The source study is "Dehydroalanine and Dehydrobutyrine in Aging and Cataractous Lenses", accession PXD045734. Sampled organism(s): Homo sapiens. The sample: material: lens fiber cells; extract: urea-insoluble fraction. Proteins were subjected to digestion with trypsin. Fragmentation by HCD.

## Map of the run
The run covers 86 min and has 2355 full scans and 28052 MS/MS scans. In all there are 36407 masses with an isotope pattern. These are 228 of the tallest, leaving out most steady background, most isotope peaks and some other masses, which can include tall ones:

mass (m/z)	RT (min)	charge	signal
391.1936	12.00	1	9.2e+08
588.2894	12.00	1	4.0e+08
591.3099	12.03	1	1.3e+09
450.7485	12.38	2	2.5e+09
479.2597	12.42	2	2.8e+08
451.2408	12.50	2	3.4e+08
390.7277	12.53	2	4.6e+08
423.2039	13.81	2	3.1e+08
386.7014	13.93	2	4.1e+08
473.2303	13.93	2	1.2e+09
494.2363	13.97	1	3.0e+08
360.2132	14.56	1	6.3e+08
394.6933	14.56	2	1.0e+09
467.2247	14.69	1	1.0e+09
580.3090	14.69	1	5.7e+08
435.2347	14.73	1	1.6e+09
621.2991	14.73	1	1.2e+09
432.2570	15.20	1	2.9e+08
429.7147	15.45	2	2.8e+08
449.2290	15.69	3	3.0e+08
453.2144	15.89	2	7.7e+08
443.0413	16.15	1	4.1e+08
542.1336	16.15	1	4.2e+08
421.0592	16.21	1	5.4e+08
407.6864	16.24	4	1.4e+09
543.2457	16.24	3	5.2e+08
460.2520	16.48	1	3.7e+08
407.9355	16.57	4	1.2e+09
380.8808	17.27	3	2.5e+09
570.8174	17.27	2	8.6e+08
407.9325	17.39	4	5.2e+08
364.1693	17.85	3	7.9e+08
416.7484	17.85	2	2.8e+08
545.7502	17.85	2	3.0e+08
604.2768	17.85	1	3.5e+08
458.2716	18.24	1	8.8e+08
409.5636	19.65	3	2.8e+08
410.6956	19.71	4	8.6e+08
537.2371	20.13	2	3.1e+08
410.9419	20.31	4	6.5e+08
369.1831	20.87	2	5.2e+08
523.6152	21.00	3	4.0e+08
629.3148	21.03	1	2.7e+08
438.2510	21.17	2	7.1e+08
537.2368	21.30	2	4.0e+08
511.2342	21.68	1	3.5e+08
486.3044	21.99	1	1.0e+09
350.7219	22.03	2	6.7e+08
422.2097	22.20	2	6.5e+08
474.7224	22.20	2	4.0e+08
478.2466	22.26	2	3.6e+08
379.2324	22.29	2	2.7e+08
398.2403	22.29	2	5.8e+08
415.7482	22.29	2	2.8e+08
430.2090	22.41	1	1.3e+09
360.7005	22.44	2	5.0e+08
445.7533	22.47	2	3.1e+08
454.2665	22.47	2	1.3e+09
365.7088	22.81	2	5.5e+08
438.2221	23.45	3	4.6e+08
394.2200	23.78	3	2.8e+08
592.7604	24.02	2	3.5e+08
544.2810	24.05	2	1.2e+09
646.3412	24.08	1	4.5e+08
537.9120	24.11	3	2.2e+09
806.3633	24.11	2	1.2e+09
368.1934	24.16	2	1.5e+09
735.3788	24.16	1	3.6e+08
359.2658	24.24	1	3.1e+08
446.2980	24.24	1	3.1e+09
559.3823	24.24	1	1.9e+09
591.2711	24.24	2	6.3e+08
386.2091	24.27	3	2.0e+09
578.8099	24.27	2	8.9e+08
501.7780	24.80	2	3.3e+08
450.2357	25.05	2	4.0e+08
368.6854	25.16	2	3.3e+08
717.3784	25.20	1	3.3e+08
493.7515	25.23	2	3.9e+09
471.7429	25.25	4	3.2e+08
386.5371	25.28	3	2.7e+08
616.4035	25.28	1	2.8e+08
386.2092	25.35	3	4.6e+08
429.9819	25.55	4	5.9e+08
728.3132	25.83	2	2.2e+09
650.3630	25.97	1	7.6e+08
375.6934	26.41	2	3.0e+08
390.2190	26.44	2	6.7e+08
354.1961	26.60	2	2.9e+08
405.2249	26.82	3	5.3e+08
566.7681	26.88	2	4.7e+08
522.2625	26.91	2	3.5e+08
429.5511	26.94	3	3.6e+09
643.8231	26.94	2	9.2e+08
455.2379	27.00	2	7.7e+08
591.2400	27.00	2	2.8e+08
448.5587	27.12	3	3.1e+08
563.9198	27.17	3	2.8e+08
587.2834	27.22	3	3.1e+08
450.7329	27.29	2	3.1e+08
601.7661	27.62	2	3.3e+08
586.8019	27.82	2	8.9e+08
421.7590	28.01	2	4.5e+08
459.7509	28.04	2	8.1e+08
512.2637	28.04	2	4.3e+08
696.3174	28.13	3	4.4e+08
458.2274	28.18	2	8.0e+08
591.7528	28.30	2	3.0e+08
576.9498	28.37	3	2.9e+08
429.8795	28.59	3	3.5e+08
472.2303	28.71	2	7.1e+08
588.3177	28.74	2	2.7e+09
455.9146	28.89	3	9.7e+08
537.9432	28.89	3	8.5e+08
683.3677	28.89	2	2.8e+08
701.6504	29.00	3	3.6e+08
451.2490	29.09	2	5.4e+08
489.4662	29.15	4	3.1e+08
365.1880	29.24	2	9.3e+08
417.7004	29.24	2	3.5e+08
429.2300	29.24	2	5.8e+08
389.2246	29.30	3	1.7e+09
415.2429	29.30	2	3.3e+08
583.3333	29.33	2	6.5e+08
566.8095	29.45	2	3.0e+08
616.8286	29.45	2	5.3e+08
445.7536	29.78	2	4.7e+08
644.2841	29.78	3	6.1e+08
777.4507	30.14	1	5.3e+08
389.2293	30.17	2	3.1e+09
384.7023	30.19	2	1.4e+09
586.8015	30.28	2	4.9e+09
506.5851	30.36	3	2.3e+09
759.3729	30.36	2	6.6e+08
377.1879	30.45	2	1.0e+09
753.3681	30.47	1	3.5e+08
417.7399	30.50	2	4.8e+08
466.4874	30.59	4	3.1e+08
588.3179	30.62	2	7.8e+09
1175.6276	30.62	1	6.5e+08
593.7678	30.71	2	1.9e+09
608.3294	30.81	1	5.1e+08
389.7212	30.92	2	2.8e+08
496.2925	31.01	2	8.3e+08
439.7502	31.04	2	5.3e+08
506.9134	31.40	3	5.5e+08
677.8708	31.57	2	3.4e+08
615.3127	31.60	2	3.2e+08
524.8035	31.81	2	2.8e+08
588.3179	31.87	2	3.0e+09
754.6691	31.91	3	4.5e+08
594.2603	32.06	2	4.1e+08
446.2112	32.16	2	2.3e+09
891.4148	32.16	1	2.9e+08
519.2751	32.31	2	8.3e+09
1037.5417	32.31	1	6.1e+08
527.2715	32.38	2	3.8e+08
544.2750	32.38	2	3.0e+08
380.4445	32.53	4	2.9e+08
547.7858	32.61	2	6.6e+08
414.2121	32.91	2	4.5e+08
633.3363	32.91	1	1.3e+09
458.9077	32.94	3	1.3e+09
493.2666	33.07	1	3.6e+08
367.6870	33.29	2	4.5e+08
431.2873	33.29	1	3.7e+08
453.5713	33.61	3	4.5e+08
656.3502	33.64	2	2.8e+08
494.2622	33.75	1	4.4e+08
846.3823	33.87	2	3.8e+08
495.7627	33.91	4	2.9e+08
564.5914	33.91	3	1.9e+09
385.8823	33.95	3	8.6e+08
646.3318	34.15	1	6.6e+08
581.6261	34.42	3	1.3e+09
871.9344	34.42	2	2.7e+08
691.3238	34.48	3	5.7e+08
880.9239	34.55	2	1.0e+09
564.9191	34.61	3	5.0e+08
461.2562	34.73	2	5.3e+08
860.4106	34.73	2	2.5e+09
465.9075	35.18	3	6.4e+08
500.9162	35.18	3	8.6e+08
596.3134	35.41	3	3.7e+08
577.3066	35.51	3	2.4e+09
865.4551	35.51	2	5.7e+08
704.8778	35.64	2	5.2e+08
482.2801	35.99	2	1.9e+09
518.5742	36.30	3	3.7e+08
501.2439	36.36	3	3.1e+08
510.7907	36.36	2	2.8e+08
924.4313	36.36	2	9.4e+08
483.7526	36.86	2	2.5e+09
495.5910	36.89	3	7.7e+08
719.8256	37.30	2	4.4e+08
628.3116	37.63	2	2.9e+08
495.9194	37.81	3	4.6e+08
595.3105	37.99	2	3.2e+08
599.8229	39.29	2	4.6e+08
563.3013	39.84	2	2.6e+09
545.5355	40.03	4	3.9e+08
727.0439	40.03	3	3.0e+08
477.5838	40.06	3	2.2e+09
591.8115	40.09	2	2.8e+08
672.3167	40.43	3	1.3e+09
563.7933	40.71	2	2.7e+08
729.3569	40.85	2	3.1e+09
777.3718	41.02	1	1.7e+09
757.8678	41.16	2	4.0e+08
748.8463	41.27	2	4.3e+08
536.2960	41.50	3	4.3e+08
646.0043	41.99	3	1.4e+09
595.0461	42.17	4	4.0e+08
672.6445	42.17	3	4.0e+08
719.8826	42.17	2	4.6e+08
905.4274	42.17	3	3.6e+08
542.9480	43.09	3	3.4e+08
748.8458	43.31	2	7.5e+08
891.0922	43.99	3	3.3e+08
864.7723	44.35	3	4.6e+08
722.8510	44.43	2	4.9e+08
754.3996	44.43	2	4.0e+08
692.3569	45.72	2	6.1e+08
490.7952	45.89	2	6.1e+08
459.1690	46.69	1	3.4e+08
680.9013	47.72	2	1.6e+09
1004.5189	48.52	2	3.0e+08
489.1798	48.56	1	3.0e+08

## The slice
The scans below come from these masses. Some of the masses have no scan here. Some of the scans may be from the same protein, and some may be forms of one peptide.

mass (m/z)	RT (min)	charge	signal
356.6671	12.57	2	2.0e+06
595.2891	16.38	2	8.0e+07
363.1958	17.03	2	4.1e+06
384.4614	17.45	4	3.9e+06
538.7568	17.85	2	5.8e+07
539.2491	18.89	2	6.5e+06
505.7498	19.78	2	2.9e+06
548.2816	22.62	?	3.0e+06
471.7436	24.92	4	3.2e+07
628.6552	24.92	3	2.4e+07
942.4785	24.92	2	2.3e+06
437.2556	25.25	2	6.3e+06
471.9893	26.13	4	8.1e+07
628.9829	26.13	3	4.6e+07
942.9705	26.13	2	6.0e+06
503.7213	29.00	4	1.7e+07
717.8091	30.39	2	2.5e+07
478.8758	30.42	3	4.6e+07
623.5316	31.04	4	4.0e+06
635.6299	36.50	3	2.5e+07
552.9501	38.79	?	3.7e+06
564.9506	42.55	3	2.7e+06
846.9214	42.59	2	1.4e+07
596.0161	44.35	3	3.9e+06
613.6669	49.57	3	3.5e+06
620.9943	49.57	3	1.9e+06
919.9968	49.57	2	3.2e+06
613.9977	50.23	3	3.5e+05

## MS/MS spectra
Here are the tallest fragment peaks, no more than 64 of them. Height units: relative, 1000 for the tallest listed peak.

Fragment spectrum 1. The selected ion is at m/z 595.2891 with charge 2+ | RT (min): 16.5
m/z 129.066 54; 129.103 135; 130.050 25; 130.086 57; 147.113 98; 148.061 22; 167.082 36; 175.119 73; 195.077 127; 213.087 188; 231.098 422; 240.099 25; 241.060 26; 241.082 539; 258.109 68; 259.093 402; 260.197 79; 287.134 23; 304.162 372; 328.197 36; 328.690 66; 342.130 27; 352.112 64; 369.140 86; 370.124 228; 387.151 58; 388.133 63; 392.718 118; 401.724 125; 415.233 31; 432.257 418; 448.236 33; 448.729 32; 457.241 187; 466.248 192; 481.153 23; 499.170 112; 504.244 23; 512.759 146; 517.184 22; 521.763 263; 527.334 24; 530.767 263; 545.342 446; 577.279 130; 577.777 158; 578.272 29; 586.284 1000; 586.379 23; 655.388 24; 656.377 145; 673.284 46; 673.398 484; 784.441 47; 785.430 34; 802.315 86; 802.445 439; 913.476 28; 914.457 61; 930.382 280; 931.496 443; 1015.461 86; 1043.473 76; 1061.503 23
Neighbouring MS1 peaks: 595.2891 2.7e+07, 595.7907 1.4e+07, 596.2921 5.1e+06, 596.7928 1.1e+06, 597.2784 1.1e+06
Ions assigned:
175.119 → y1
231.098 → a2
241.082 → b2-18
259.093 → b2
328.690 → y4-17^2
370.124 → b3-18
388.133 → b3
392.718 → y5-18^2
401.724 → y5^2
457.241 → y6-18^2
466.248 → y6^2
499.170 → b4-18
517.184 → b4
521.763 → y7-18^2
530.767 → y7^2
586.284 → parent-18^2
655.388 → y4-18
656.377 → y4-17
673.284 → b5
673.398 → y4
784.441 → y5-18
785.430 → y5-17
802.445 → y5
913.476 → y6-18
914.457 → y6-17
931.496 → y6
1015.461 → b7
Match: EEEERWRR
Probability correct: 99%

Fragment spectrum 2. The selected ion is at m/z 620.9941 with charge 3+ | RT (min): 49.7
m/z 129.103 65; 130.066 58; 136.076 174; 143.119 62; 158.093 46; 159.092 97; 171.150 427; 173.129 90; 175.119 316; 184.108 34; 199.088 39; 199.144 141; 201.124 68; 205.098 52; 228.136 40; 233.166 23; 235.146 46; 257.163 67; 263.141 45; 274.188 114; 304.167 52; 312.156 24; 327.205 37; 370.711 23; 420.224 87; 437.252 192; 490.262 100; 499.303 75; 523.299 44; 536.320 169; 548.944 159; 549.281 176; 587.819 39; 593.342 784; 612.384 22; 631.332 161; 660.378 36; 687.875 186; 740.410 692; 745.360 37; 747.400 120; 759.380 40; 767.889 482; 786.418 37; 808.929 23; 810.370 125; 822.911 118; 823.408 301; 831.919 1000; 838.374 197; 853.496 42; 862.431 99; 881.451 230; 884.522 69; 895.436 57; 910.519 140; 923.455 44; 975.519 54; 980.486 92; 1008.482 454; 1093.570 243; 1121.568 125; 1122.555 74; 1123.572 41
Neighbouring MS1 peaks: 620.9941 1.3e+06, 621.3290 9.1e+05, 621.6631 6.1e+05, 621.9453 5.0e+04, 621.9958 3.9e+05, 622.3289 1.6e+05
Ions assigned:
136.076 → Imm-Y
158.093 → y1-17
171.150 → a2
173.129 → int IS-28
175.119 → y1
199.144 → b2
201.124 → int IS
205.098 → int FG
228.136 → int VQ
235.146 → int VY-28
257.163 → y2-17
263.141 → int VY
274.188 → y2
304.167 → int FGV
327.205 → b3
370.711 → y6^2
420.224 → y3-17
437.252 → y3
536.320 → y4
587.819 → y10^2
593.342 → y5
631.332 → y11^2
687.875 → y12^2
740.410 → y6
759.380 → y13-17^2
767.889 → y13^2
822.911 → y14-18^2
823.408 → y14-17^2
831.919 → y14^2
838.374 → b7
853.496 → y7
881.451 → y15^2
910.519 → y8
980.486 → a9
1008.482 → b9
1093.570 → a10
1121.568 → b10
Match: VVQC[+57.0215]ISELGIFGVYVR plus a sodium ion in place of a proton (+21.982 Da), site not determined
Probability correct: 90%

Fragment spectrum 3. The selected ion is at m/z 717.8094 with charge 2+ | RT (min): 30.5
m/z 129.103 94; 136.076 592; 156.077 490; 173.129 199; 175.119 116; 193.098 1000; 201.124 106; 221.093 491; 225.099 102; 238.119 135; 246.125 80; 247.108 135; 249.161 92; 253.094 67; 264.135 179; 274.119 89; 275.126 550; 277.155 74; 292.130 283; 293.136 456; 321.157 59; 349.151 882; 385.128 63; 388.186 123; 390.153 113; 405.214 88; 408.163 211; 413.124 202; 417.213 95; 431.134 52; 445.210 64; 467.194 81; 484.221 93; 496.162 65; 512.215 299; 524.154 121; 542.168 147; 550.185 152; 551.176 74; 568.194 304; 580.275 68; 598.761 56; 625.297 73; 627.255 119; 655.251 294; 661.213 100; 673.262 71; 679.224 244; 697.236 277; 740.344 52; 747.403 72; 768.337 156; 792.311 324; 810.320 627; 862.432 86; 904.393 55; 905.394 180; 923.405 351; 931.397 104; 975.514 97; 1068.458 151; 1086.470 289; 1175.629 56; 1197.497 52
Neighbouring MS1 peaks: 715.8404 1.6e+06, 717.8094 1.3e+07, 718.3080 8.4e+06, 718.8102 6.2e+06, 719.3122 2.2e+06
Ions assigned:
136.076 → Imm-Y
156.077 → y1
193.098 → a2
221.093 → b2
225.099 → int DH-28
249.161 → int YI-28
253.094 → int DH
264.135 → int YQ-28
275.126 → y2-18
277.155 → int YI
292.130 → int YQ
293.136 → y2
321.157 → a3
349.151 → b3
390.153 → y3-18
405.214 → int QYI
408.163 → y3
413.124 → int C[+57.0215]DH
484.221 → a4
512.215 → b4
542.168 → int EC[+57.0215]DH
550.185 → y4-18
568.194 → y4
598.761 → y9-18^2
625.297 → b5
679.224 → y5-18
697.236 → y5
792.311 → y6-18
810.320 → y6
905.394 → y7-18
923.405 → y7
1068.458 → y8-18
1086.470 → y8
1197.497 → y9-17
Match: GYQYILEC[+57.0215]DHH
Probability correct: 99%

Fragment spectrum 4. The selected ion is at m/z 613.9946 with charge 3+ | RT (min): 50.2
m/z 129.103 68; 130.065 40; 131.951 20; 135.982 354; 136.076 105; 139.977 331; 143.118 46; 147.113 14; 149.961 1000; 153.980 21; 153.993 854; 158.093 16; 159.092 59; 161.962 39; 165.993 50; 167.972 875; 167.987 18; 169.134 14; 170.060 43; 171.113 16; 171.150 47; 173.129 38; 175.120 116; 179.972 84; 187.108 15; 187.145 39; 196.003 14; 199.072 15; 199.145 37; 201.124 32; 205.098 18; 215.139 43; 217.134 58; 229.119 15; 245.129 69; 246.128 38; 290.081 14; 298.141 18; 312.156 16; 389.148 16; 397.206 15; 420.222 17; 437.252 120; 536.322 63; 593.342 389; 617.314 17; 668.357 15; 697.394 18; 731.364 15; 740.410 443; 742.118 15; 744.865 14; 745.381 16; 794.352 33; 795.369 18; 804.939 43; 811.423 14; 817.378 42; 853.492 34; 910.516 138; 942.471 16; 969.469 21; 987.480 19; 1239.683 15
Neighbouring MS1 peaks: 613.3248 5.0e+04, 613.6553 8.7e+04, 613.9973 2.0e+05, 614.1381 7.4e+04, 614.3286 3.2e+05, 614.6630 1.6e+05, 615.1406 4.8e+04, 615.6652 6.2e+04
Against scan 2, this peptide measures about 21.00 Da lighter. Recurring here: scan 2's b2, y1, y3, y4, y5, y6, y7 and y8. Shifted by that mass: scan 2's b7 to 817.378, b9 to 987.480.
Ions assigned:
136.076 → Imm-Y
158.093 → y1-17
171.150 → a2
175.120 → y1
199.145 → b2
389.148 → int VQ[+0.9840]C[+57.0215]
420.222 → y3-17
437.252 → y3
536.322 → y4
593.342 → y5
740.410 → y6
817.378 → b7
853.492 → y7
910.516 → y8
969.469 → b9-18
987.480 → b9
1239.683 → y11
Match: VVQ[+0.9840]C[+57.0215]ISELGIFGVYVR
Probability correct: 95%

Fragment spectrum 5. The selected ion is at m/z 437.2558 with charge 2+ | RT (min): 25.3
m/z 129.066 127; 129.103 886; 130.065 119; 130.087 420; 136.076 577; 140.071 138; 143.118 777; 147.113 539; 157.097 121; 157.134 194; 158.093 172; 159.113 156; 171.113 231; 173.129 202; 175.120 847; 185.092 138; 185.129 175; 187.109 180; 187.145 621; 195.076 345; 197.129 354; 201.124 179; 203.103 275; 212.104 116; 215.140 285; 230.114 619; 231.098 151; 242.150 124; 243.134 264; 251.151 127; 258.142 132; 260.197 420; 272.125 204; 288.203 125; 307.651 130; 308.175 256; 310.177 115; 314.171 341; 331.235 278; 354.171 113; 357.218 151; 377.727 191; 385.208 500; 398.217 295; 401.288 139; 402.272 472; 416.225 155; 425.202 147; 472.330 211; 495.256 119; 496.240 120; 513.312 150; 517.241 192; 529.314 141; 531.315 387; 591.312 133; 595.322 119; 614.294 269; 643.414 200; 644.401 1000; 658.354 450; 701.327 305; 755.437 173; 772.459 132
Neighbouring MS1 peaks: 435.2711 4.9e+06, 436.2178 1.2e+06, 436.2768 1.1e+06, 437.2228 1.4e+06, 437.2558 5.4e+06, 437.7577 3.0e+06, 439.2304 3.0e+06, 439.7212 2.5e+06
Ions assigned:
129.103 → y1-18
130.087 → y1-17
147.113 → y1
212.104 → b2-18
230.114 → b2
260.197 → y2
272.125 → int Q[+0.9840]AA
314.171 → int LQ[+0.9840]A
331.235 → y3
385.208 → int LQ[+0.9840]AA
402.272 → y4
531.315 → y5
644.401 → y6
755.437 → y7-17
772.459 → y7
Match: TQLQ[+0.9840]AAIK
Probability correct: 99%

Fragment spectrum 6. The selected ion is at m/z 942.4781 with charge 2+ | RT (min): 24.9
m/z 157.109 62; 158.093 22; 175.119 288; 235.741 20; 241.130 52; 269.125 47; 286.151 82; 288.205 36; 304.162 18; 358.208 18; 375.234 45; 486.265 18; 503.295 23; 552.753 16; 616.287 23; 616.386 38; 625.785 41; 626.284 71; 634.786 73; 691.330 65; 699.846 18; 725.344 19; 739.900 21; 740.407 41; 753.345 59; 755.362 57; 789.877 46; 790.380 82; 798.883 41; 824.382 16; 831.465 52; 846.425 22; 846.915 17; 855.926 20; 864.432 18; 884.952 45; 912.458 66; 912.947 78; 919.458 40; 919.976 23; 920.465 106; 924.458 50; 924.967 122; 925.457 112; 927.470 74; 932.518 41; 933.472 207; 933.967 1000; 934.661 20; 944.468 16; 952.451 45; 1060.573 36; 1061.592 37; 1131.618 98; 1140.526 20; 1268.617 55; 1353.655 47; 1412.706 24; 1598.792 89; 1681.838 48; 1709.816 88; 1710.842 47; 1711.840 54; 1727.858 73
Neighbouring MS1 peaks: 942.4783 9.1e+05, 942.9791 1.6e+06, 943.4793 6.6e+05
Ions assigned:
157.109 → y1-18
158.093 → y1-17
175.119 → y1
269.125 → b2-17
286.151 → b2
288.205 → y2
358.208 → y3-17
375.234 → y3
486.265 → y4-17
503.295 → y4
616.287 → b5
616.386 → y5
625.785 → b11-18^2
626.284 → b11-17^2
634.786 → b11^2
691.330 → b12^2
753.345 → b6
755.362 → b13^2
789.877 → b14-18^2
790.380 → b14-17^2
798.883 → b14^2
824.382 → b7
831.465 → y7
846.425 → b15-18^2
846.915 → b15-17^2
855.926 → y15-17^2
864.432 → y15^2
932.518 → y8
933.472 → parent-18^2
933.967 → parent-17^2
952.451 → b8
1060.573 → y9
1131.618 → y10
1140.526 → b10
1412.706 → y13
1598.792 → y14
1681.838 → a15
1709.816 → b15
1710.842 → y15-17
1711.840 → y15-17 M+1
1727.858 → y15
Match: REWGSHAQTSQIQSIR
Probability correct: 99%

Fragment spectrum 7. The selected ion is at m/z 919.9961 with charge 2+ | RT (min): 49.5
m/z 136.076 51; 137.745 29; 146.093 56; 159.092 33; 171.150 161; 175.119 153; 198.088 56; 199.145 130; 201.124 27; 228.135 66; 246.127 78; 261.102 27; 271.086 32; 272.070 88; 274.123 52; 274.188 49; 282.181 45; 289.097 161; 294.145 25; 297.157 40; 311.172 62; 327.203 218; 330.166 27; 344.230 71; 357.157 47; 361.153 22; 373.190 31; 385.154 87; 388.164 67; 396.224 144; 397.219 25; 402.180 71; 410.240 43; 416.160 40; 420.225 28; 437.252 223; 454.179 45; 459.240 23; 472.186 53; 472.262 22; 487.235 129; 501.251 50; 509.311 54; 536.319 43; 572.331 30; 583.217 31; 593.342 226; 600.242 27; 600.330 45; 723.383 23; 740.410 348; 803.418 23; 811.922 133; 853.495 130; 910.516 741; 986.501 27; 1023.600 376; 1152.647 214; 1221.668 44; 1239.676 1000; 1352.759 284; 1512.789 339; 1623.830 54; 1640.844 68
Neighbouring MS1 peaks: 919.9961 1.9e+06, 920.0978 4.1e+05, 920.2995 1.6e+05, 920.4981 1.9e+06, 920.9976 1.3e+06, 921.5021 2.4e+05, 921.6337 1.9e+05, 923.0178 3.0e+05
Against scan 4, this peptide measures about 0.98 Da lighter. Shared peaks include scan 4's y1, y3, y4, y5, y6, y7, y8 and y11. Shifted by that mass: scan 4's b9 to 986.501.
Ions assigned:
136.076 → Imm-Y
171.150 → a2
175.119 → y1
199.145 → b2
201.124 → int IS
228.135 → int VQ
246.127 → int C[+57.0215]I-28
261.102 → int QC[+57.0215]-28
274.123 → int C[+57.0215]I
274.188 → y2
289.097 → int QC[+57.0215]
327.203 → b3
330.166 → int ISE
361.153 → int C[+57.0215]IS
388.164 → int VQC[+57.0215]
402.180 → int QC[+57.0215]I
420.225 → y3-17
437.252 → y3
459.240 → a4
487.235 → b4
501.251 → int VQC[+57.0215]I
536.319 → y4
593.342 → y5
723.383 → y6-17
740.410 → y6
811.922 → y14-18^2
853.495 → y7
910.516 → y8
986.501 → b9
1023.600 → y9
1152.647 → y10
1221.668 → y11-18
1239.676 → y11
1352.759 → y12
1512.789 → y13
1623.830 → y14-17
1640.844 → y14
Match: VVQC[+57.0215]ISELGIFGVYVR
Probability correct: 99%

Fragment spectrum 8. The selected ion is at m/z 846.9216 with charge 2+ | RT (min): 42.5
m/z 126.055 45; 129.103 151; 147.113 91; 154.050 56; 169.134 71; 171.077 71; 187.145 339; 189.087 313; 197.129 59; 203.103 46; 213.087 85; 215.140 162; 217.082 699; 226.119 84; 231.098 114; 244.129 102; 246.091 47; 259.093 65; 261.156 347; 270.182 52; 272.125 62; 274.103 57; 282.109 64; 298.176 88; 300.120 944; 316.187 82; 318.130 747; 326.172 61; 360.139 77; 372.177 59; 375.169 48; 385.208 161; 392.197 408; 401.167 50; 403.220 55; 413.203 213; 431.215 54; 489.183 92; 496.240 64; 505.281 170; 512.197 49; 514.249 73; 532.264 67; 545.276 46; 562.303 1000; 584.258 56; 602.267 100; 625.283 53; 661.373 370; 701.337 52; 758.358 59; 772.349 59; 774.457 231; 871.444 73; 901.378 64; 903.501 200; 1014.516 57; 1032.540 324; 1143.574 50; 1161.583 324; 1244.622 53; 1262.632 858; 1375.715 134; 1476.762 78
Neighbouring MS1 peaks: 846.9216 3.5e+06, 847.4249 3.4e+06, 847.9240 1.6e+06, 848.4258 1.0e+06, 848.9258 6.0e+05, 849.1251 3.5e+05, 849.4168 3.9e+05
Ions assigned:
129.103 → y1-18
147.113 → y1
187.145 → int TI-28
189.087 → a2
197.129 → int TI-18
203.103 → int ET-28
213.087 → int ET-18
215.140 → int TI
217.082 → b2
231.098 → int ET
244.129 → y2-17
246.091 → int MN
259.093 → int EE
261.156 → y2
270.182 → int LVG
298.176 → int TIT-18
300.120 → b3-18
316.187 → int TIT
318.130 → b3
360.139 → int TEE
372.177 → int EEL
375.169 → y3-17
392.197 → y3
403.220 → a4
413.203 → b4-18
431.215 → b4
489.183 → int TEEE
505.281 → y4
514.249 → b5-18
532.264 → b5
545.276 → y5-17
562.303 → y5
661.373 → y6
774.457 → y7
901.378 → b8-18
903.501 → y8
1032.540 → y9
1143.574 → y10-18
1161.583 → y10
1244.622 → y11-18
1262.632 → y11
1375.715 → y12
1476.762 → y13
Match: SETITEEELVGLMNK
Probability correct: 99%

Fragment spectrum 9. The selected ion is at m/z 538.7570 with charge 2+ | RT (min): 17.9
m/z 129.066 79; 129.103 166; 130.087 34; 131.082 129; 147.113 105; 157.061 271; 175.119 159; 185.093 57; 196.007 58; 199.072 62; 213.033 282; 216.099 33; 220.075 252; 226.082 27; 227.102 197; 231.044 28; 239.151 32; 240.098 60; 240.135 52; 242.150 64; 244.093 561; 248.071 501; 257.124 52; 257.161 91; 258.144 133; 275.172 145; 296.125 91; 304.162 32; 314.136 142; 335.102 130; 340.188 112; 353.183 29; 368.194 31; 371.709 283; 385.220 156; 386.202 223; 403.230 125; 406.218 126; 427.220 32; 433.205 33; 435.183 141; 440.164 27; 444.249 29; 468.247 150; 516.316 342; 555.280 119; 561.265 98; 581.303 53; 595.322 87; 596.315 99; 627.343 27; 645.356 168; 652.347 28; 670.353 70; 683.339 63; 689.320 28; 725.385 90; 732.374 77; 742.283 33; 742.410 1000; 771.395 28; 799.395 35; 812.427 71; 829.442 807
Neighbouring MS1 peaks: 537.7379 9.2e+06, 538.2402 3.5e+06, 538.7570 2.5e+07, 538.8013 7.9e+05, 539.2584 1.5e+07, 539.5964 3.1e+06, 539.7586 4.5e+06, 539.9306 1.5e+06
Ions assigned:
129.103 → y1-18
130.087 → y1-17
147.113 → y1
185.093 → int SP
220.075 → a2
227.102 → int PE
242.150 → int LQ
248.071 → b2
257.124 → int QQ
257.161 → y2-18
258.144 → y2-17
275.172 → y2
296.125 → int SPE-18
314.136 → int SPE
335.102 → b3
340.188 → int PEL
371.709 → y6^2
385.220 → y3-18
386.202 → y3-17
403.230 → y3
406.218 → y7-18^2
427.220 → int SPEL
468.247 → int PELQ
516.316 → y4
627.343 → y5-18
645.356 → y5
725.385 → y6-17
742.410 → y6
829.442 → y7
Match: SC[+57.0215]SPELQQK
Probability correct: 99%

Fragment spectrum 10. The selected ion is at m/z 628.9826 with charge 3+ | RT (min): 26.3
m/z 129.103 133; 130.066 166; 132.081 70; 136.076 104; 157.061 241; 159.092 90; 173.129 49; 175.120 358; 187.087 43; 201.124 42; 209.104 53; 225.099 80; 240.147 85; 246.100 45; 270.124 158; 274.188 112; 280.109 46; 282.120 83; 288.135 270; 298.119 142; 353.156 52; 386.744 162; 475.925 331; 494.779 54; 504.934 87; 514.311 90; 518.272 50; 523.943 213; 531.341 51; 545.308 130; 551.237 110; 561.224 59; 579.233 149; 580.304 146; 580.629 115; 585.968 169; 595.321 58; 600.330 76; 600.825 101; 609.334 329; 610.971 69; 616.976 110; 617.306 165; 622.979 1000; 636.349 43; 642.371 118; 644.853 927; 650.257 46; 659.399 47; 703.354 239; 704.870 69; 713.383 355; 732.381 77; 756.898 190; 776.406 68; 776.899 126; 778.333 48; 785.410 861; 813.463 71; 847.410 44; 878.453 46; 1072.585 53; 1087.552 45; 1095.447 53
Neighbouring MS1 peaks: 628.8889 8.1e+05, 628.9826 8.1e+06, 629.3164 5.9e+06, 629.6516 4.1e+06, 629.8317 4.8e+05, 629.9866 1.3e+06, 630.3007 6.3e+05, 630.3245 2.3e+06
Ions assigned:
159.092 → Imm-W
173.129 → int SI-28
175.120 → y1
201.124 → int SI
209.104 → int HA
225.099 → int SH
282.120 → int GSH
288.135 → a2
298.119 → b2-18
353.156 → int GSHA
386.744 → y6^2
494.779 → y8^2
504.934 → y13^3
514.311 → y4-17
523.943 → y14^3
531.341 → y4
545.308 → y9^2
579.233 → b5-18
585.968 → y15^3
600.330 → y10-18^2
600.825 → y10-17^2
609.334 → y10^2
622.979 → parent-18^3
642.371 → y5-17
644.853 → y11^2
659.399 → y5
704.870 → y12-17^2
713.383 → y12^2
756.898 → y13^2
776.406 → y14-18^2
776.899 → y14-17^2
778.333 → b7-18
785.410 → y14^2
878.453 → y15^2
1072.585 → y9-17
1095.447 → b10-18
Match: EWGSHAQTSQ[+0.9840]IQSIRR
Probability correct: 95%

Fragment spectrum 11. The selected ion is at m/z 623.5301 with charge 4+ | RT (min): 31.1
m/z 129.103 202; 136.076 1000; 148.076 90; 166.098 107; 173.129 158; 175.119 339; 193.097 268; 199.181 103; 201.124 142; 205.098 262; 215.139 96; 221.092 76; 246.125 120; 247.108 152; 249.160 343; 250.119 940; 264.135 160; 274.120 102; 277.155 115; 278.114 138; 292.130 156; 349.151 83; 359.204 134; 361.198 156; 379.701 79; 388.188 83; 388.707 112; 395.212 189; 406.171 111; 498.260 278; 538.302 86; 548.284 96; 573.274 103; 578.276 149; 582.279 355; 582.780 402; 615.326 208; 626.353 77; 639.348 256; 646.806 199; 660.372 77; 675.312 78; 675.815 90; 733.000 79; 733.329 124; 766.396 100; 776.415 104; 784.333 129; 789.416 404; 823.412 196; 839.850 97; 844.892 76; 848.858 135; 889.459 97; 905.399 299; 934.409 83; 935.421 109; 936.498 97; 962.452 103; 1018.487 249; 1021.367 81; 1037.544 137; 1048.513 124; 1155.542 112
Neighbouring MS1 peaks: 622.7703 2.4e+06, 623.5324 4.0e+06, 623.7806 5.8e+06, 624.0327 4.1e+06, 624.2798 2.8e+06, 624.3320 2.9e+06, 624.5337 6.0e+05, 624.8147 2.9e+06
Ions assigned:
136.076 → Imm-Y
175.119 → y1
249.160 → int YI-28
250.119 → a2
264.135 → int YQ-28
277.155 → int YI
278.114 → b2
292.130 → int YQ
361.198 → y2
395.212 → y5^2
406.171 → b3
498.260 → y3
578.276 → y9^2
626.353 → y4
646.806 → y10^2
784.333 → y12^2
789.416 → y5
839.850 → y13-18^2
848.858 → y13^2
905.399 → y14^2
1018.487 → y8
1155.542 → y9
Match: [+57.0215]-GYQYILEC[+57.0215]DHHGGDYKHWR
Probability correct: 55%

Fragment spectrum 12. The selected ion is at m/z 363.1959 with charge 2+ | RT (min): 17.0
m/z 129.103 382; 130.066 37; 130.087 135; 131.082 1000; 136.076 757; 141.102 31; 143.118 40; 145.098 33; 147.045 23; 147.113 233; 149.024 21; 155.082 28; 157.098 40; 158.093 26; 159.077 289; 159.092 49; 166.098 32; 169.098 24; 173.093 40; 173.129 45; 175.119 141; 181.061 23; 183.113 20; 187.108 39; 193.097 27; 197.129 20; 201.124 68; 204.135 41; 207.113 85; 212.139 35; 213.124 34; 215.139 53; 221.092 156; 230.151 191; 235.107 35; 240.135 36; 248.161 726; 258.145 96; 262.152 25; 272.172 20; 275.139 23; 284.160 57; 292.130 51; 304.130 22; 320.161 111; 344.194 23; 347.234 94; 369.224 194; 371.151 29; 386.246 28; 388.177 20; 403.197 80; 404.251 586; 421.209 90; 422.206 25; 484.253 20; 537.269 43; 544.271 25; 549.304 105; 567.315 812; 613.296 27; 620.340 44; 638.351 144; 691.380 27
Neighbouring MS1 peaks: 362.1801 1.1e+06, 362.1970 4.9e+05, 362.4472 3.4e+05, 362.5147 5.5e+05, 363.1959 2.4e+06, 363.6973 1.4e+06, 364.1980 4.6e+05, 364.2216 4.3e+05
Ions assigned:
129.103 → y1-18
130.087 → y1-17
131.082 → a2
136.076 → Imm-Y
147.113 → y1
157.098 → int GV
159.077 → b2
173.129 → int VT-28
183.113 → int VT-18
193.097 → int YG-28
201.124 → int VT
207.113 → int AY-28
221.092 → int YG
230.151 → y2-18
235.107 → int AY
240.135 → int GVT-18
248.161 → y2
258.145 → int GVT
284.160 → y5^2
292.130 → int AYG
304.130 → b3-18
320.161 → int YGV
404.251 → y4
421.209 → int YGVT
549.304 → y5-18
567.315 → y5
620.340 → y6-18
638.351 → y6
Match: SAYGVTK
Probability correct: 99%

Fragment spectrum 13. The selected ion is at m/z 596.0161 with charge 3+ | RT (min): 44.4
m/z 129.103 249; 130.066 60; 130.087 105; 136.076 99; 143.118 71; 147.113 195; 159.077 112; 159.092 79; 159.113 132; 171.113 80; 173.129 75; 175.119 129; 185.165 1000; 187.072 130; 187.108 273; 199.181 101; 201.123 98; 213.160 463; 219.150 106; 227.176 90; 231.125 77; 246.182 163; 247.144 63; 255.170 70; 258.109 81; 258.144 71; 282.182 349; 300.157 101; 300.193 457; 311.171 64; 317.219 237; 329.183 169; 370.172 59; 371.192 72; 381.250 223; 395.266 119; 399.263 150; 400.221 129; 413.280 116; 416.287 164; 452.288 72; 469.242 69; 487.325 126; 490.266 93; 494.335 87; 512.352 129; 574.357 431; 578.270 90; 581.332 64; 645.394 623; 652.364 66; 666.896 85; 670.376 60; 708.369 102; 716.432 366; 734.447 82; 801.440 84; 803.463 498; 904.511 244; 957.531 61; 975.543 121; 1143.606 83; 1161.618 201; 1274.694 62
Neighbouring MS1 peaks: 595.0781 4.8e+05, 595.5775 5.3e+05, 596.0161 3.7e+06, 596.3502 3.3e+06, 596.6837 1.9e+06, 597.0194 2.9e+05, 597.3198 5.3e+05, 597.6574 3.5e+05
Ions assigned:
129.103 → y1-18
130.087 → y1-17
143.118 → int LG-28
147.113 → y1
159.077 → int SA
159.113 → y3^2
171.113 → int LG
173.129 → int IS-28
185.165 → a2
187.072 → int GE
187.108 → int SV
199.181 → int IL-28
201.123 → int IS
213.160 → b2
227.176 → int IL
246.182 → y2
258.109 → int GEA
258.144 → int SAV
282.182 → b3-18
300.157 → int LGE
300.193 → b3
317.219 → y3
329.183 → int ASAV
371.192 → int LGEA
381.250 → b4-18
399.263 → b4
416.287 → y4
487.325 → y5
494.335 → b5-18
574.357 → y6
645.394 → y7
716.432 → y8
803.463 → y9
904.511 → y10
957.531 → y11-18
975.543 → y11
1143.606 → y13-18
1161.618 → y13
1274.694 → y14
Match: VISVILGEATSAASAVAVK
Probability correct: 99%

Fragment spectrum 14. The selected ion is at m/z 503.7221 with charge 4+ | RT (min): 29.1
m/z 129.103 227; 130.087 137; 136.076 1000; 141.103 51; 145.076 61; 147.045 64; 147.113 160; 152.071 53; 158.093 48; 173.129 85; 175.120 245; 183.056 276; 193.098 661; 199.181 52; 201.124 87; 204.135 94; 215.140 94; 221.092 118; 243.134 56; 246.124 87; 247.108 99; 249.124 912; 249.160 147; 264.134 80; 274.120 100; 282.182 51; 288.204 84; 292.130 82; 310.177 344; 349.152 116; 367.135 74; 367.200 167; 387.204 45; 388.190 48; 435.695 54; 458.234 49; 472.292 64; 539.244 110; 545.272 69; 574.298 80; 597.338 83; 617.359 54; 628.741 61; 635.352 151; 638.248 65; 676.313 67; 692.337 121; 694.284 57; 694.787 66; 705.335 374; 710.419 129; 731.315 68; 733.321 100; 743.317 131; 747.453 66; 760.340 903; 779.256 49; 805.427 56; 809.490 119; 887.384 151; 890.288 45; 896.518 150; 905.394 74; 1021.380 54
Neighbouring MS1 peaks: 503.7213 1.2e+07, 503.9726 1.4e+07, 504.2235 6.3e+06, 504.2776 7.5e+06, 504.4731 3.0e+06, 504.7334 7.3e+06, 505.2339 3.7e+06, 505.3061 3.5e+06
Ions assigned:
129.103 → y1-18
130.087 → y1-17
136.076 → Imm-Y
147.113 → y1
193.098 → a2
221.092 → b2
310.177 → y2
349.152 → b3
435.695 → y7^2
539.244 → y5
628.741 → y10-18^2
694.284 → y11^2
694.787 → y11^2 M+1
733.321 → y6
887.384 → y14-18^2
Match: GYQYILEC[+57.0215]DHH[+57.0215]GGDYK
Probability correct: 45%
Runners-up: GYQYILEC[+57.0215]DH[+57.0215]HGGDYK, probability 25%; GYQYILEC[+57.0215]DHHGGD[+57.0215]YK, probability 5%
Localization is not certain.

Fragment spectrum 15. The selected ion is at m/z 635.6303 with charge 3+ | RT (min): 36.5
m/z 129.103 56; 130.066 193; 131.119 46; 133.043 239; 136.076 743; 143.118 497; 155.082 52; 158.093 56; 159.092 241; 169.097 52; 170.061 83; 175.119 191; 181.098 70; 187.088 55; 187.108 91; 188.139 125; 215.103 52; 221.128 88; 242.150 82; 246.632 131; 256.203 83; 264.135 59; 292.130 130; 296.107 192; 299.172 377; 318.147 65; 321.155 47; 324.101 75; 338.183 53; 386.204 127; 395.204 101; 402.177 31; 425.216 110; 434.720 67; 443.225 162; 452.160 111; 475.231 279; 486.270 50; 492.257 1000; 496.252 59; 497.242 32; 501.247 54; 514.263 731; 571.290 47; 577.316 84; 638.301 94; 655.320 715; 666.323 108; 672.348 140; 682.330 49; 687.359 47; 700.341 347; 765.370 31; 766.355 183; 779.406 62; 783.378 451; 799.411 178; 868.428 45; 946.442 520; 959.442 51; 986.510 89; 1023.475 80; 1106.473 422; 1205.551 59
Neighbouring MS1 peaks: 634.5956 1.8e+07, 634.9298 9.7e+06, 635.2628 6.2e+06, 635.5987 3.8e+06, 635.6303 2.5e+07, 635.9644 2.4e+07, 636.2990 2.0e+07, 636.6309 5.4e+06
Ions assigned:
133.043 → Imm-C(cam)
136.076 → Imm-Y
143.118 → a1
155.082 → int PG
158.093 → y1-17
159.092 → Imm-W
175.119 → y1
246.632 → y4^2
264.135 → int YQ-28
292.130 → int YQ
296.107 → int C[+57.0215]Y-28
299.172 → b2
318.147 → int YPG
321.155 → y2-17
324.101 → int C[+57.0215]Y
338.183 → y2
386.204 → b3
395.204 → y3
402.177 → int SGAW
425.216 → b4-18
443.225 → b4
452.160 → int C[+57.0215]YQ
475.231 → y4-17
486.270 → a5
492.257 → y4
496.252 → b5-18
514.263 → b5
655.320 → y5
672.348 → a6
682.330 → b6-18
700.341 → b6
766.355 → y6-17
783.378 → y6
799.411 → b7
946.442 → y7
959.442 → b8
1106.473 → y8
1205.551 → y9
Match: [+57.0215]-IQSGAWVC[+57.0215]YQYPGYR
Probability correct: 70%

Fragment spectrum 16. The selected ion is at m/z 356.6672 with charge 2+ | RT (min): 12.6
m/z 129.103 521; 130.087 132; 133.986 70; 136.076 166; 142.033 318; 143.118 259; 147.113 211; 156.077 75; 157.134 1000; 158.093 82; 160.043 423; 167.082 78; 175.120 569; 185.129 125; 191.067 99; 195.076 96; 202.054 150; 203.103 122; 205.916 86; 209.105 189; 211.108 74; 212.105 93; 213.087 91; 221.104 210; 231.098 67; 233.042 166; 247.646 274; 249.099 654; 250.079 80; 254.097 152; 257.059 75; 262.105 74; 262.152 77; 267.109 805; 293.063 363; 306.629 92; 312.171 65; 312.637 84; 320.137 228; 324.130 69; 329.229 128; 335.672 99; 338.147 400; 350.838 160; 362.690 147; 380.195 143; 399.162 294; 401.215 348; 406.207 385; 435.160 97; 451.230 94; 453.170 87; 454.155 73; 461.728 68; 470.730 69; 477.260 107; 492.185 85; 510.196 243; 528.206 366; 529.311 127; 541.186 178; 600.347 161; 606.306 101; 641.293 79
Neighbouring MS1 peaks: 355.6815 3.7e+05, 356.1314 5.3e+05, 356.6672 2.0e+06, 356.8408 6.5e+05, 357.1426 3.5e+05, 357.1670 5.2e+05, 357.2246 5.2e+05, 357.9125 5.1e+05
Ions assigned:
157.134 → a2
185.129 → b2
191.067 → y2
262.105 → y3
399.162 → y4
451.230 → b4
510.196 → y5-18
528.206 → y5
641.293 → y6
Match: AIEHADG
Probability correct: 80%

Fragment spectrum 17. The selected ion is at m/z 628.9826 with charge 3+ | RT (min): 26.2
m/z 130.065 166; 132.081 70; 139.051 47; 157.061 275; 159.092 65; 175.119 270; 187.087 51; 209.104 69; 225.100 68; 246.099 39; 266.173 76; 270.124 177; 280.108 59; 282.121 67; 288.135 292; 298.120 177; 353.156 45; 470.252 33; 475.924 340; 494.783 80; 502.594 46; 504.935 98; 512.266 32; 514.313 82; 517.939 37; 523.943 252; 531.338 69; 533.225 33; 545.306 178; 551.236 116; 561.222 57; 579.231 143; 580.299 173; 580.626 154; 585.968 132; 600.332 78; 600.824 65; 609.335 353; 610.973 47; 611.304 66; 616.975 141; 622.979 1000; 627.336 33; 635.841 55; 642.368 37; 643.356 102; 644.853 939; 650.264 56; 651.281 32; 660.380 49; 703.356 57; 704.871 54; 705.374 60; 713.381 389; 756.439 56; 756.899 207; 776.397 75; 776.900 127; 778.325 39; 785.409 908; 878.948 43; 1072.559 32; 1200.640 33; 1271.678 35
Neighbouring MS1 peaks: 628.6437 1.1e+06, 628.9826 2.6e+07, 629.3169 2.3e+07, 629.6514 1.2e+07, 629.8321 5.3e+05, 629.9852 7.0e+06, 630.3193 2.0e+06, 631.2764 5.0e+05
The same precursor as scan 10 and at about the same time. A modification may sit on another residue here, which would move the fragments between the two sites. Shared peaks include scan 10's y10^2, y11^2, y12^2, y13^2, y13^3, y14^2, y14^3 and y15^3.
Ions assigned:
159.092 → Imm-W
175.119 → y1
209.104 → int HA
225.100 → int SH
266.173 → y4^2
282.121 → int GSH
288.135 → a2
298.120 → b2-18
353.156 → int GSHA
494.783 → y8^2
504.935 → y13^3
514.313 → y4-17
523.943 → y14^3
531.338 → y4
545.306 → y9^2
579.231 → b5-18
585.968 → y15^3
600.332 → y10-18^2
600.824 → y10-17^2
609.335 → y10^2
622.979 → parent-18^3
642.368 → y5-18
643.356 → y5-17
644.853 → y11^2
650.264 → b6-18
660.380 → y5
704.871 → y12-17^2
705.374 → y12-17^2 M+1
713.381 → y12^2
756.439 → y6-17
756.899 → y13^2
776.397 → y14-18^2
776.900 → y14-17^2
778.325 → b7-18
785.409 → y14^2
1200.640 → y10-17
1271.678 → y11-17
Match: EWGSHAQTSQIQ[+0.9840]SIRR
Probability correct: 99%

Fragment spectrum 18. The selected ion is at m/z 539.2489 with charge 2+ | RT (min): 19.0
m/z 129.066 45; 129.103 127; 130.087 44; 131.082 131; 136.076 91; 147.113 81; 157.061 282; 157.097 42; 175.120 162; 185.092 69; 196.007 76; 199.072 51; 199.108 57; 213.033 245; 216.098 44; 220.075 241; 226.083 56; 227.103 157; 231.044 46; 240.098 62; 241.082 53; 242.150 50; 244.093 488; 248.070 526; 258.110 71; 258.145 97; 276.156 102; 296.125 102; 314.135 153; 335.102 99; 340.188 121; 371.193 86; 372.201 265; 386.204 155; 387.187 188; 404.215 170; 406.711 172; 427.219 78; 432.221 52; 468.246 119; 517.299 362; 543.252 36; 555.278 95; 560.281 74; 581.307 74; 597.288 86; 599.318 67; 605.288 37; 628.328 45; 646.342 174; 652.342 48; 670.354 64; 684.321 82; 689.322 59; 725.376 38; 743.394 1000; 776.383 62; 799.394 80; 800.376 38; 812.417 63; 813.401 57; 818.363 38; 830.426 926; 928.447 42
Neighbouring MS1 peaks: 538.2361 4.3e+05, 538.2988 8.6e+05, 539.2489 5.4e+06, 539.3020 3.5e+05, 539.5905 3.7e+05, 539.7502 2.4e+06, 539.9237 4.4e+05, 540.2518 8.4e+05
Relative to scan 9, the neutral mass is about 0.98 Da heavier. Shared peaks include that scan's b2, b3 and y1. Moved by the same mass: that scan's y2 to 276.156, y3 to 404.215, y4 to 517.299, y5 to 646.342, y6 to 743.394.
Ions assigned:
129.103 → y1-18
130.087 → y1-17
147.113 → y1
157.097 → int SP-28
185.092 → int SP
199.108 → int PE-28
220.075 → a2
227.103 → int PE
242.150 → int LQ
248.070 → b2
258.110 → int QQ[+0.9840]
258.145 → y2-18
276.156 → y2
296.125 → int SPE-18
314.135 → int SPE
335.102 → b3
340.188 → int PEL
371.193 → int ELQ
372.201 → y6^2
386.204 → y3-18
387.187 → y3-17
404.215 → y3
406.711 → y7-18^2
427.219 → int SPEL
468.246 → int PELQ
517.299 → y4
597.288 → int PELQQ[+0.9840]
628.328 → y5-18
646.342 → y5
743.394 → y6
812.417 → y7-18
813.401 → y7-17
830.426 → y7
Match: SC[+57.0215]SPELQQ[+0.9840]K
Probability correct: 98%

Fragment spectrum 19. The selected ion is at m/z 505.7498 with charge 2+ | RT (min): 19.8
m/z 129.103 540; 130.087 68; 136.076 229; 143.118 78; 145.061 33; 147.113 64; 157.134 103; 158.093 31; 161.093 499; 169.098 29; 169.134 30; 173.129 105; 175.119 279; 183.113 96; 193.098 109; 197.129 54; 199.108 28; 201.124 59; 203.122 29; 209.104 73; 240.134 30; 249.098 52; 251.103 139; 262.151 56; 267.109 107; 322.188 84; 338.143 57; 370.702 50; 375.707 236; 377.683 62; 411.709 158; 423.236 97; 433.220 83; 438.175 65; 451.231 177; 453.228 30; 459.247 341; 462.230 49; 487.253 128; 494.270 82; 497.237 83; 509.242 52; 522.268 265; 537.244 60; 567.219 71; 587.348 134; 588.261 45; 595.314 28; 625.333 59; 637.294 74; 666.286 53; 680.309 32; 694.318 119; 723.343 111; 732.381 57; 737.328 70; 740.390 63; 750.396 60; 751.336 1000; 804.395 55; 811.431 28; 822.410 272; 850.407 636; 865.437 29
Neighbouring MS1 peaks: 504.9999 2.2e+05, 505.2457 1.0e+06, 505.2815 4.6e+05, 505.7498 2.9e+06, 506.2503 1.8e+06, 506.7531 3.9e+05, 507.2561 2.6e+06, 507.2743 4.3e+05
Ions assigned:
157.134 → a2
161.093 → y2
423.236 → a4
433.220 → b4-18
451.231 → b4
494.270 → a5
497.237 → parent-17^2
522.268 → b5
637.294 → b6
694.318 → b7
723.343 → a8
751.336 → b8
822.410 → a9
850.407 → b9
Match: AIEHADGGVAA
Probability correct: 98%

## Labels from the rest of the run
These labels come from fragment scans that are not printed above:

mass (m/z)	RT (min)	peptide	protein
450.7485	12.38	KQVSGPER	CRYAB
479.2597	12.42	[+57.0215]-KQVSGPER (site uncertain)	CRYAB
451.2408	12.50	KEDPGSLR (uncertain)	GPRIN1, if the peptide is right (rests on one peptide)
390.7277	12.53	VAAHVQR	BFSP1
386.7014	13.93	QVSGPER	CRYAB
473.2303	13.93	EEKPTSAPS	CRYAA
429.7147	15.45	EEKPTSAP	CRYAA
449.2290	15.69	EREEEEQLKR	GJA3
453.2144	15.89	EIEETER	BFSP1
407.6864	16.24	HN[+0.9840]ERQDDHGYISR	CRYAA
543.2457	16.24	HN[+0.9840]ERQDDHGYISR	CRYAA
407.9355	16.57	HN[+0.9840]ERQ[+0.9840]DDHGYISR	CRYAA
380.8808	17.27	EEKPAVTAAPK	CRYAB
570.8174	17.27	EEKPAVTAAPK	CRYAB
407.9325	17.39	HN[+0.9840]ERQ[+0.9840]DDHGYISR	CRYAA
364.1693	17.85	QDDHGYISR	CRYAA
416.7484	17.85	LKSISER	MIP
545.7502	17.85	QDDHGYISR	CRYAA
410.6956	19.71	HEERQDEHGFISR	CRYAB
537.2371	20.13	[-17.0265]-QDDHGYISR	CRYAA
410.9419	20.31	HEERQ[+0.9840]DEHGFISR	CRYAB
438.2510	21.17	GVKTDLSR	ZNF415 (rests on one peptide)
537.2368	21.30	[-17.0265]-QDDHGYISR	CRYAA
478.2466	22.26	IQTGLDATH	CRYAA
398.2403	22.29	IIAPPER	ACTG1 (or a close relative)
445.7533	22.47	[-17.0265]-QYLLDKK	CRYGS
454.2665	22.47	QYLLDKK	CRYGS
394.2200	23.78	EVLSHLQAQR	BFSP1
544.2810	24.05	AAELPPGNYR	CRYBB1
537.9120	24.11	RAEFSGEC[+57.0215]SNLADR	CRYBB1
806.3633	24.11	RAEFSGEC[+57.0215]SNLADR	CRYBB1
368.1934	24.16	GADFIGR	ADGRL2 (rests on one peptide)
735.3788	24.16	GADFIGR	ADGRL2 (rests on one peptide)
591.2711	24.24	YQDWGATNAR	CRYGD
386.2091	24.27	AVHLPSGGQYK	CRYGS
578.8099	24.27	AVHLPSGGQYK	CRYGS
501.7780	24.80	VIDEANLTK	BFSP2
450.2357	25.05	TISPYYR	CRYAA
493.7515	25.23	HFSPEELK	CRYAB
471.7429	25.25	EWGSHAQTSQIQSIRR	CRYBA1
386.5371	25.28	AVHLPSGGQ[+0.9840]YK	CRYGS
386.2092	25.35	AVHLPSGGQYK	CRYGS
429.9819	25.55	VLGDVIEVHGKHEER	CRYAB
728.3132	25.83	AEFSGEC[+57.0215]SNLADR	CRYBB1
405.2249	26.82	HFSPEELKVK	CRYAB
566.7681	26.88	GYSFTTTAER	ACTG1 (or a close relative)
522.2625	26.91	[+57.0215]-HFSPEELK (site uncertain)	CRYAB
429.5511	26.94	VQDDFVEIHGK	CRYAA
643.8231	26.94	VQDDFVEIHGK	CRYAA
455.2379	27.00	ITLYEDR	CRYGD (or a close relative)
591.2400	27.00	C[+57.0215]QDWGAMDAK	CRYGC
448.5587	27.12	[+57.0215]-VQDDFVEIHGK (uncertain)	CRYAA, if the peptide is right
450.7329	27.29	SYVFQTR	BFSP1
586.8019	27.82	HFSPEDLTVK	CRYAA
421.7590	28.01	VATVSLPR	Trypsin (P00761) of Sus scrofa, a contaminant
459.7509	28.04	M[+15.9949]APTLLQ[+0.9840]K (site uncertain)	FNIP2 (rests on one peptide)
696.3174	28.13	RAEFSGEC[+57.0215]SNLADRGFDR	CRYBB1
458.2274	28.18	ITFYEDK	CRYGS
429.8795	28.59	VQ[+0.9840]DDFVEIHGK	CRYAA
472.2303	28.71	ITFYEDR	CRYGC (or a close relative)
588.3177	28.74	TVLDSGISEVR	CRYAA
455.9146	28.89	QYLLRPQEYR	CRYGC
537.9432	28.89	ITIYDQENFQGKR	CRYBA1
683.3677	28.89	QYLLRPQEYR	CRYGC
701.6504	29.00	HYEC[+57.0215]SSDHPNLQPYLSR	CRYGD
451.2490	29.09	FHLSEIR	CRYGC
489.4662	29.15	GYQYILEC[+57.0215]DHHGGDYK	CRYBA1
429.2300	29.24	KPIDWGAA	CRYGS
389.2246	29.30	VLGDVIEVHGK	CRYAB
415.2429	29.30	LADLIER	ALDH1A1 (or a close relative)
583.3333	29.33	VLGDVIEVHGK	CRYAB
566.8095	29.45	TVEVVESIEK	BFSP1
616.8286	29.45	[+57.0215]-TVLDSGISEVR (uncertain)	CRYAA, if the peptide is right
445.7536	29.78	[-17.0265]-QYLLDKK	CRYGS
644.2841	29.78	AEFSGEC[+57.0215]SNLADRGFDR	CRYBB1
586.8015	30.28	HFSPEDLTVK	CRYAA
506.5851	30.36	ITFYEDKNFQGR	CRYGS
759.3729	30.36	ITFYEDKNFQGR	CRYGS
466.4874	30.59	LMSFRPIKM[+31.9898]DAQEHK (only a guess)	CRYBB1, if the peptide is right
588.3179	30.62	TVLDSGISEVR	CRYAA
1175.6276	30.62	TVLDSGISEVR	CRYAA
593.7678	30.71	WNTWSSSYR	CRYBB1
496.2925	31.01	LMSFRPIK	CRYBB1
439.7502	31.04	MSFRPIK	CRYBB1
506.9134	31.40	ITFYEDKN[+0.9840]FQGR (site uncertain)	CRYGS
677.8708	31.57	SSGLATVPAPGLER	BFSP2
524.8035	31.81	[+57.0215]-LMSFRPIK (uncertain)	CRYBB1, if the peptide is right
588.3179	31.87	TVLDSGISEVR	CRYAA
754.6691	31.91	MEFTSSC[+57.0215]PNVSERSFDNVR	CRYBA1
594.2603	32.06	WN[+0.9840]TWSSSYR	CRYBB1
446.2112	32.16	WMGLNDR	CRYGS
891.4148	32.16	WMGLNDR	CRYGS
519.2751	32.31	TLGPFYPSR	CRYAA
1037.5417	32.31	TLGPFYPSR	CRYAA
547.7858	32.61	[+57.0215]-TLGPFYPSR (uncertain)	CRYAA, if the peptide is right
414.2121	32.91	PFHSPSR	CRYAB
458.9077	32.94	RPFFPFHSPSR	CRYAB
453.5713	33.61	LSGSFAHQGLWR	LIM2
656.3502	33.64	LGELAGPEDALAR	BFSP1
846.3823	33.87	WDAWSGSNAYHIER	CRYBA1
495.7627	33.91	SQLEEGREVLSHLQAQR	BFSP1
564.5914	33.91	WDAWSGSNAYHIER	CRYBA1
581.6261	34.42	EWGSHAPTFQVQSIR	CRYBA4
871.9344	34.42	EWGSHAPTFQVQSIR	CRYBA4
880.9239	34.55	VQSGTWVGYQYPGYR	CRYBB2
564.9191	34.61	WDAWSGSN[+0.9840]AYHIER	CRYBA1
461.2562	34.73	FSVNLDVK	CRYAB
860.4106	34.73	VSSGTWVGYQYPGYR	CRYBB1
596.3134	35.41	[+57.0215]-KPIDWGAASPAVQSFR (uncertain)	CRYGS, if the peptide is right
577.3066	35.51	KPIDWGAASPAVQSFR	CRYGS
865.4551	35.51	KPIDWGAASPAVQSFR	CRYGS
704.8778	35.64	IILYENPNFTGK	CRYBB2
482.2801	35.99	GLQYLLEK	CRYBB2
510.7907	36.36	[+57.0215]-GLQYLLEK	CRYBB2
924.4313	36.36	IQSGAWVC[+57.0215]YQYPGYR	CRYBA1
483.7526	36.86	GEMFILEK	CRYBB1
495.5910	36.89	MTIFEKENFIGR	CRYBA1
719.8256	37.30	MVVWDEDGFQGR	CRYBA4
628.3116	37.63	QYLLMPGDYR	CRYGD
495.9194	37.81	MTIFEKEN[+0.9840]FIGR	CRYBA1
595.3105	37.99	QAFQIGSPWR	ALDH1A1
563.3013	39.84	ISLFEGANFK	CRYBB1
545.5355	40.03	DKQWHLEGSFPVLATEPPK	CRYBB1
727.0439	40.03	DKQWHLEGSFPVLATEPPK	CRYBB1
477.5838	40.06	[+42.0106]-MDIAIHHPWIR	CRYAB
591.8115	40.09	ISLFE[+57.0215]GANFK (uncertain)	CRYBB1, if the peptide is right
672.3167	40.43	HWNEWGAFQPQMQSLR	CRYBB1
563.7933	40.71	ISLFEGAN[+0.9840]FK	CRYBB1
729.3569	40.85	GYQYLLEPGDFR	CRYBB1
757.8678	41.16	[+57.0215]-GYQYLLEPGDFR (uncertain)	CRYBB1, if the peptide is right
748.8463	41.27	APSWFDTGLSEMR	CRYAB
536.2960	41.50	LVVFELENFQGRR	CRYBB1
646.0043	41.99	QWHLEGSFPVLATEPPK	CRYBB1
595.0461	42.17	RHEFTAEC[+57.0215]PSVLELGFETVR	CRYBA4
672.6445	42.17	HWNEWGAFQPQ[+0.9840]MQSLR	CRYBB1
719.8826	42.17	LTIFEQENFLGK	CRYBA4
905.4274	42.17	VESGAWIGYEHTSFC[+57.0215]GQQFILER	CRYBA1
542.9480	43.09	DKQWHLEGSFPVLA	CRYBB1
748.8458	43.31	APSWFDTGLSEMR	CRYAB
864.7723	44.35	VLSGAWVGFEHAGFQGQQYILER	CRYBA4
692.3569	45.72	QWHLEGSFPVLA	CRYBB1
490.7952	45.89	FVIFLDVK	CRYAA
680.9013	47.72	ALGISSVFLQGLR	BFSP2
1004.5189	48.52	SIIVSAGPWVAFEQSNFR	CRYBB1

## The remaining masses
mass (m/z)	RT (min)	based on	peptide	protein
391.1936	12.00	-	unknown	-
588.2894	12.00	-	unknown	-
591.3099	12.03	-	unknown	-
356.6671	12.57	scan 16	AIEHADG (uncertain)	GSS, if the peptide is right
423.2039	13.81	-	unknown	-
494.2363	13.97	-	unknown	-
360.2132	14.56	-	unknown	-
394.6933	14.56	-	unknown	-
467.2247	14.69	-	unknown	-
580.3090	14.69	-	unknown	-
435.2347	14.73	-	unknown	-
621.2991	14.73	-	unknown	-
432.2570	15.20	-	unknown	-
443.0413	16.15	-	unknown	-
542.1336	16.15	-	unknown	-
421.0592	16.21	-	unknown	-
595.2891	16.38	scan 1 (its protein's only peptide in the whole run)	EEEERWRR	FNBP4 (rests on one peptide)
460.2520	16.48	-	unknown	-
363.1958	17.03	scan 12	SAYGVTK	CBR1
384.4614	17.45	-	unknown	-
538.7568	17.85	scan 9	SC[+57.0215]SPELQQK	CBR1
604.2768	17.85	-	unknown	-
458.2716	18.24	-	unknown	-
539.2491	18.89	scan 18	SC[+57.0215]SPELQQ[+0.9840]K	CBR1
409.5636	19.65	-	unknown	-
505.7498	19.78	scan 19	AIEHADGGVAA	GSS
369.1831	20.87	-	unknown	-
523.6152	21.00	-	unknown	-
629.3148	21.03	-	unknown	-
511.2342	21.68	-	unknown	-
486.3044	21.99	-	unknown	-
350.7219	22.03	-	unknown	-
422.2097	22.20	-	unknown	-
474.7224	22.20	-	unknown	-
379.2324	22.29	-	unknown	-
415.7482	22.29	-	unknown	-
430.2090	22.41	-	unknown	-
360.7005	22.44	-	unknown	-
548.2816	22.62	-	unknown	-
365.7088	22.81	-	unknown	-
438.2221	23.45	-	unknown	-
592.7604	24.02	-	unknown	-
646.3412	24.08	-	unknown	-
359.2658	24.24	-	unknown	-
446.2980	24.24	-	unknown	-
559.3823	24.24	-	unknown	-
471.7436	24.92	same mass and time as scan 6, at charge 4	REWGSHAQTSQIQSIR	CRYBA1
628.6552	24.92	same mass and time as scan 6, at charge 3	REWGSHAQTSQIQSIR	CRYBA1
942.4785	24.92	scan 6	REWGSHAQTSQIQSIR	CRYBA1
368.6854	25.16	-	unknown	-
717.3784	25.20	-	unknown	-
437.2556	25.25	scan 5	TQLQ[+0.9840]AAIK	SMCO3
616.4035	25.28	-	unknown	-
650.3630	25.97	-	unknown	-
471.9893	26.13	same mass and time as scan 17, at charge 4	EWGSHAQTSQIQ[+0.9840]SIRR	CRYBA1
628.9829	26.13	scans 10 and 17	EWGSHAQTSQIQ[+0.9840]SIRR	CRYBA1
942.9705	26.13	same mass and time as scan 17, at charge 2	EWGSHAQTSQIQ[+0.9840]SIRR	CRYBA1
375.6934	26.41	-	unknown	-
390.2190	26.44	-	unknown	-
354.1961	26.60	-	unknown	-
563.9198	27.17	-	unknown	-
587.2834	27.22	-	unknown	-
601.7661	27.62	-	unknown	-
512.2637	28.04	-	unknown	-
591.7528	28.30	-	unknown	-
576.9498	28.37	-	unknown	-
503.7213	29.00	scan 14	GYQYILEC[+57.0215]DHH[+57.0215]GGDYK (only a guess)	CRYBA1, if the peptide is right
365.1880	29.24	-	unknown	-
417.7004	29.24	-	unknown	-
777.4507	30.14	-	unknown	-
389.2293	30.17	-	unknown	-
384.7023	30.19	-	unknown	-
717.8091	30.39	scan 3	GYQYILEC[+57.0215]DHH	CRYBA1
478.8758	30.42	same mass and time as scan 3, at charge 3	GYQYILEC[+57.0215]DHH	CRYBA1
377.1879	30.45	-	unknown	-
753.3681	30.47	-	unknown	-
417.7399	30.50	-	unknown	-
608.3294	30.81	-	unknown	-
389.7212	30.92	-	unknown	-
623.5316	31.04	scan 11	[+57.0215]-GYQYILEC[+57.0215]DHHGGDYKHWR (uncertain)	CRYBA1, if the peptide is right
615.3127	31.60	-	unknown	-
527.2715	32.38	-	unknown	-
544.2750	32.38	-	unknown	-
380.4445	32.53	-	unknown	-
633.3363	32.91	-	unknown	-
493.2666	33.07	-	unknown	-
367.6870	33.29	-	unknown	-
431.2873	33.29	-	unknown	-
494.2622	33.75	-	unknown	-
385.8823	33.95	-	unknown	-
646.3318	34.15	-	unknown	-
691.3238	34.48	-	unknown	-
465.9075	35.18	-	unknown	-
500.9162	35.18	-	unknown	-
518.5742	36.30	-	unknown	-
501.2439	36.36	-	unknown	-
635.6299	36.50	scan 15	[+57.0215]-IQSGAWVC[+57.0215]YQYPGYR (uncertain)	CRYBA1, if the peptide is right
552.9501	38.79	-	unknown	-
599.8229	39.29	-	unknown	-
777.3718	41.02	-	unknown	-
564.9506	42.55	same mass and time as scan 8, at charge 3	SETITEEELVGLMNK	CBR1
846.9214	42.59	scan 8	SETITEEELVGLMNK	CBR1
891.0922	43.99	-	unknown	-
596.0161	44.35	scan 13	VISVILGEATSAASAVAVK	SMCO3
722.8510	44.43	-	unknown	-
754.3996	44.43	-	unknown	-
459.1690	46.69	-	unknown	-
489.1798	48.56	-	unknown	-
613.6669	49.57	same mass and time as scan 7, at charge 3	VVQC[+57.0215]ISELGIFGVYVR	GSS
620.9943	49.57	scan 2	VVQC[+57.0215]ISELGIFGVYVR with a sodium ion in place of a proton (+21.982 Da); the site is not settled	GSS
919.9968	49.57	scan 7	VVQC[+57.0215]ISELGIFGVYVR	GSS
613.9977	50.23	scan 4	VVQ[+0.9840]C[+57.0215]ISELGIFGVYVR	GSS

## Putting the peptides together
- Scans 2, 4, 7 and 19: 2 peptides of Glutathione synthetase (GSS, P48637). These scans cover residues 419-434 and 453-463 of its 474 residues. Scan 16 may belong here too.
- Scans 3, 6, 10 and 17: 3 peptides of Beta-crystallin A3 (CRYBA1, P05813). These scans cover residues 178-188 and 196-212 of its 215 residues. Scans 11, 14 and 15 may belong here too.
- Scans 5 and 13: 2 peptides of Single-pass membrane and coiled-coil domain-containing protein 3 (SMCO3, A2RU48). These scans cover residues 116-134 and 186-193 of its 225 residues.
- Scans 8, 9, 12 and 18: 3 peptides of Carbonyl reductase [NADPH] 1 (CBR1, P16152). These scans cover residues 149-157, 160-174 and 192-198 of its 277 residues.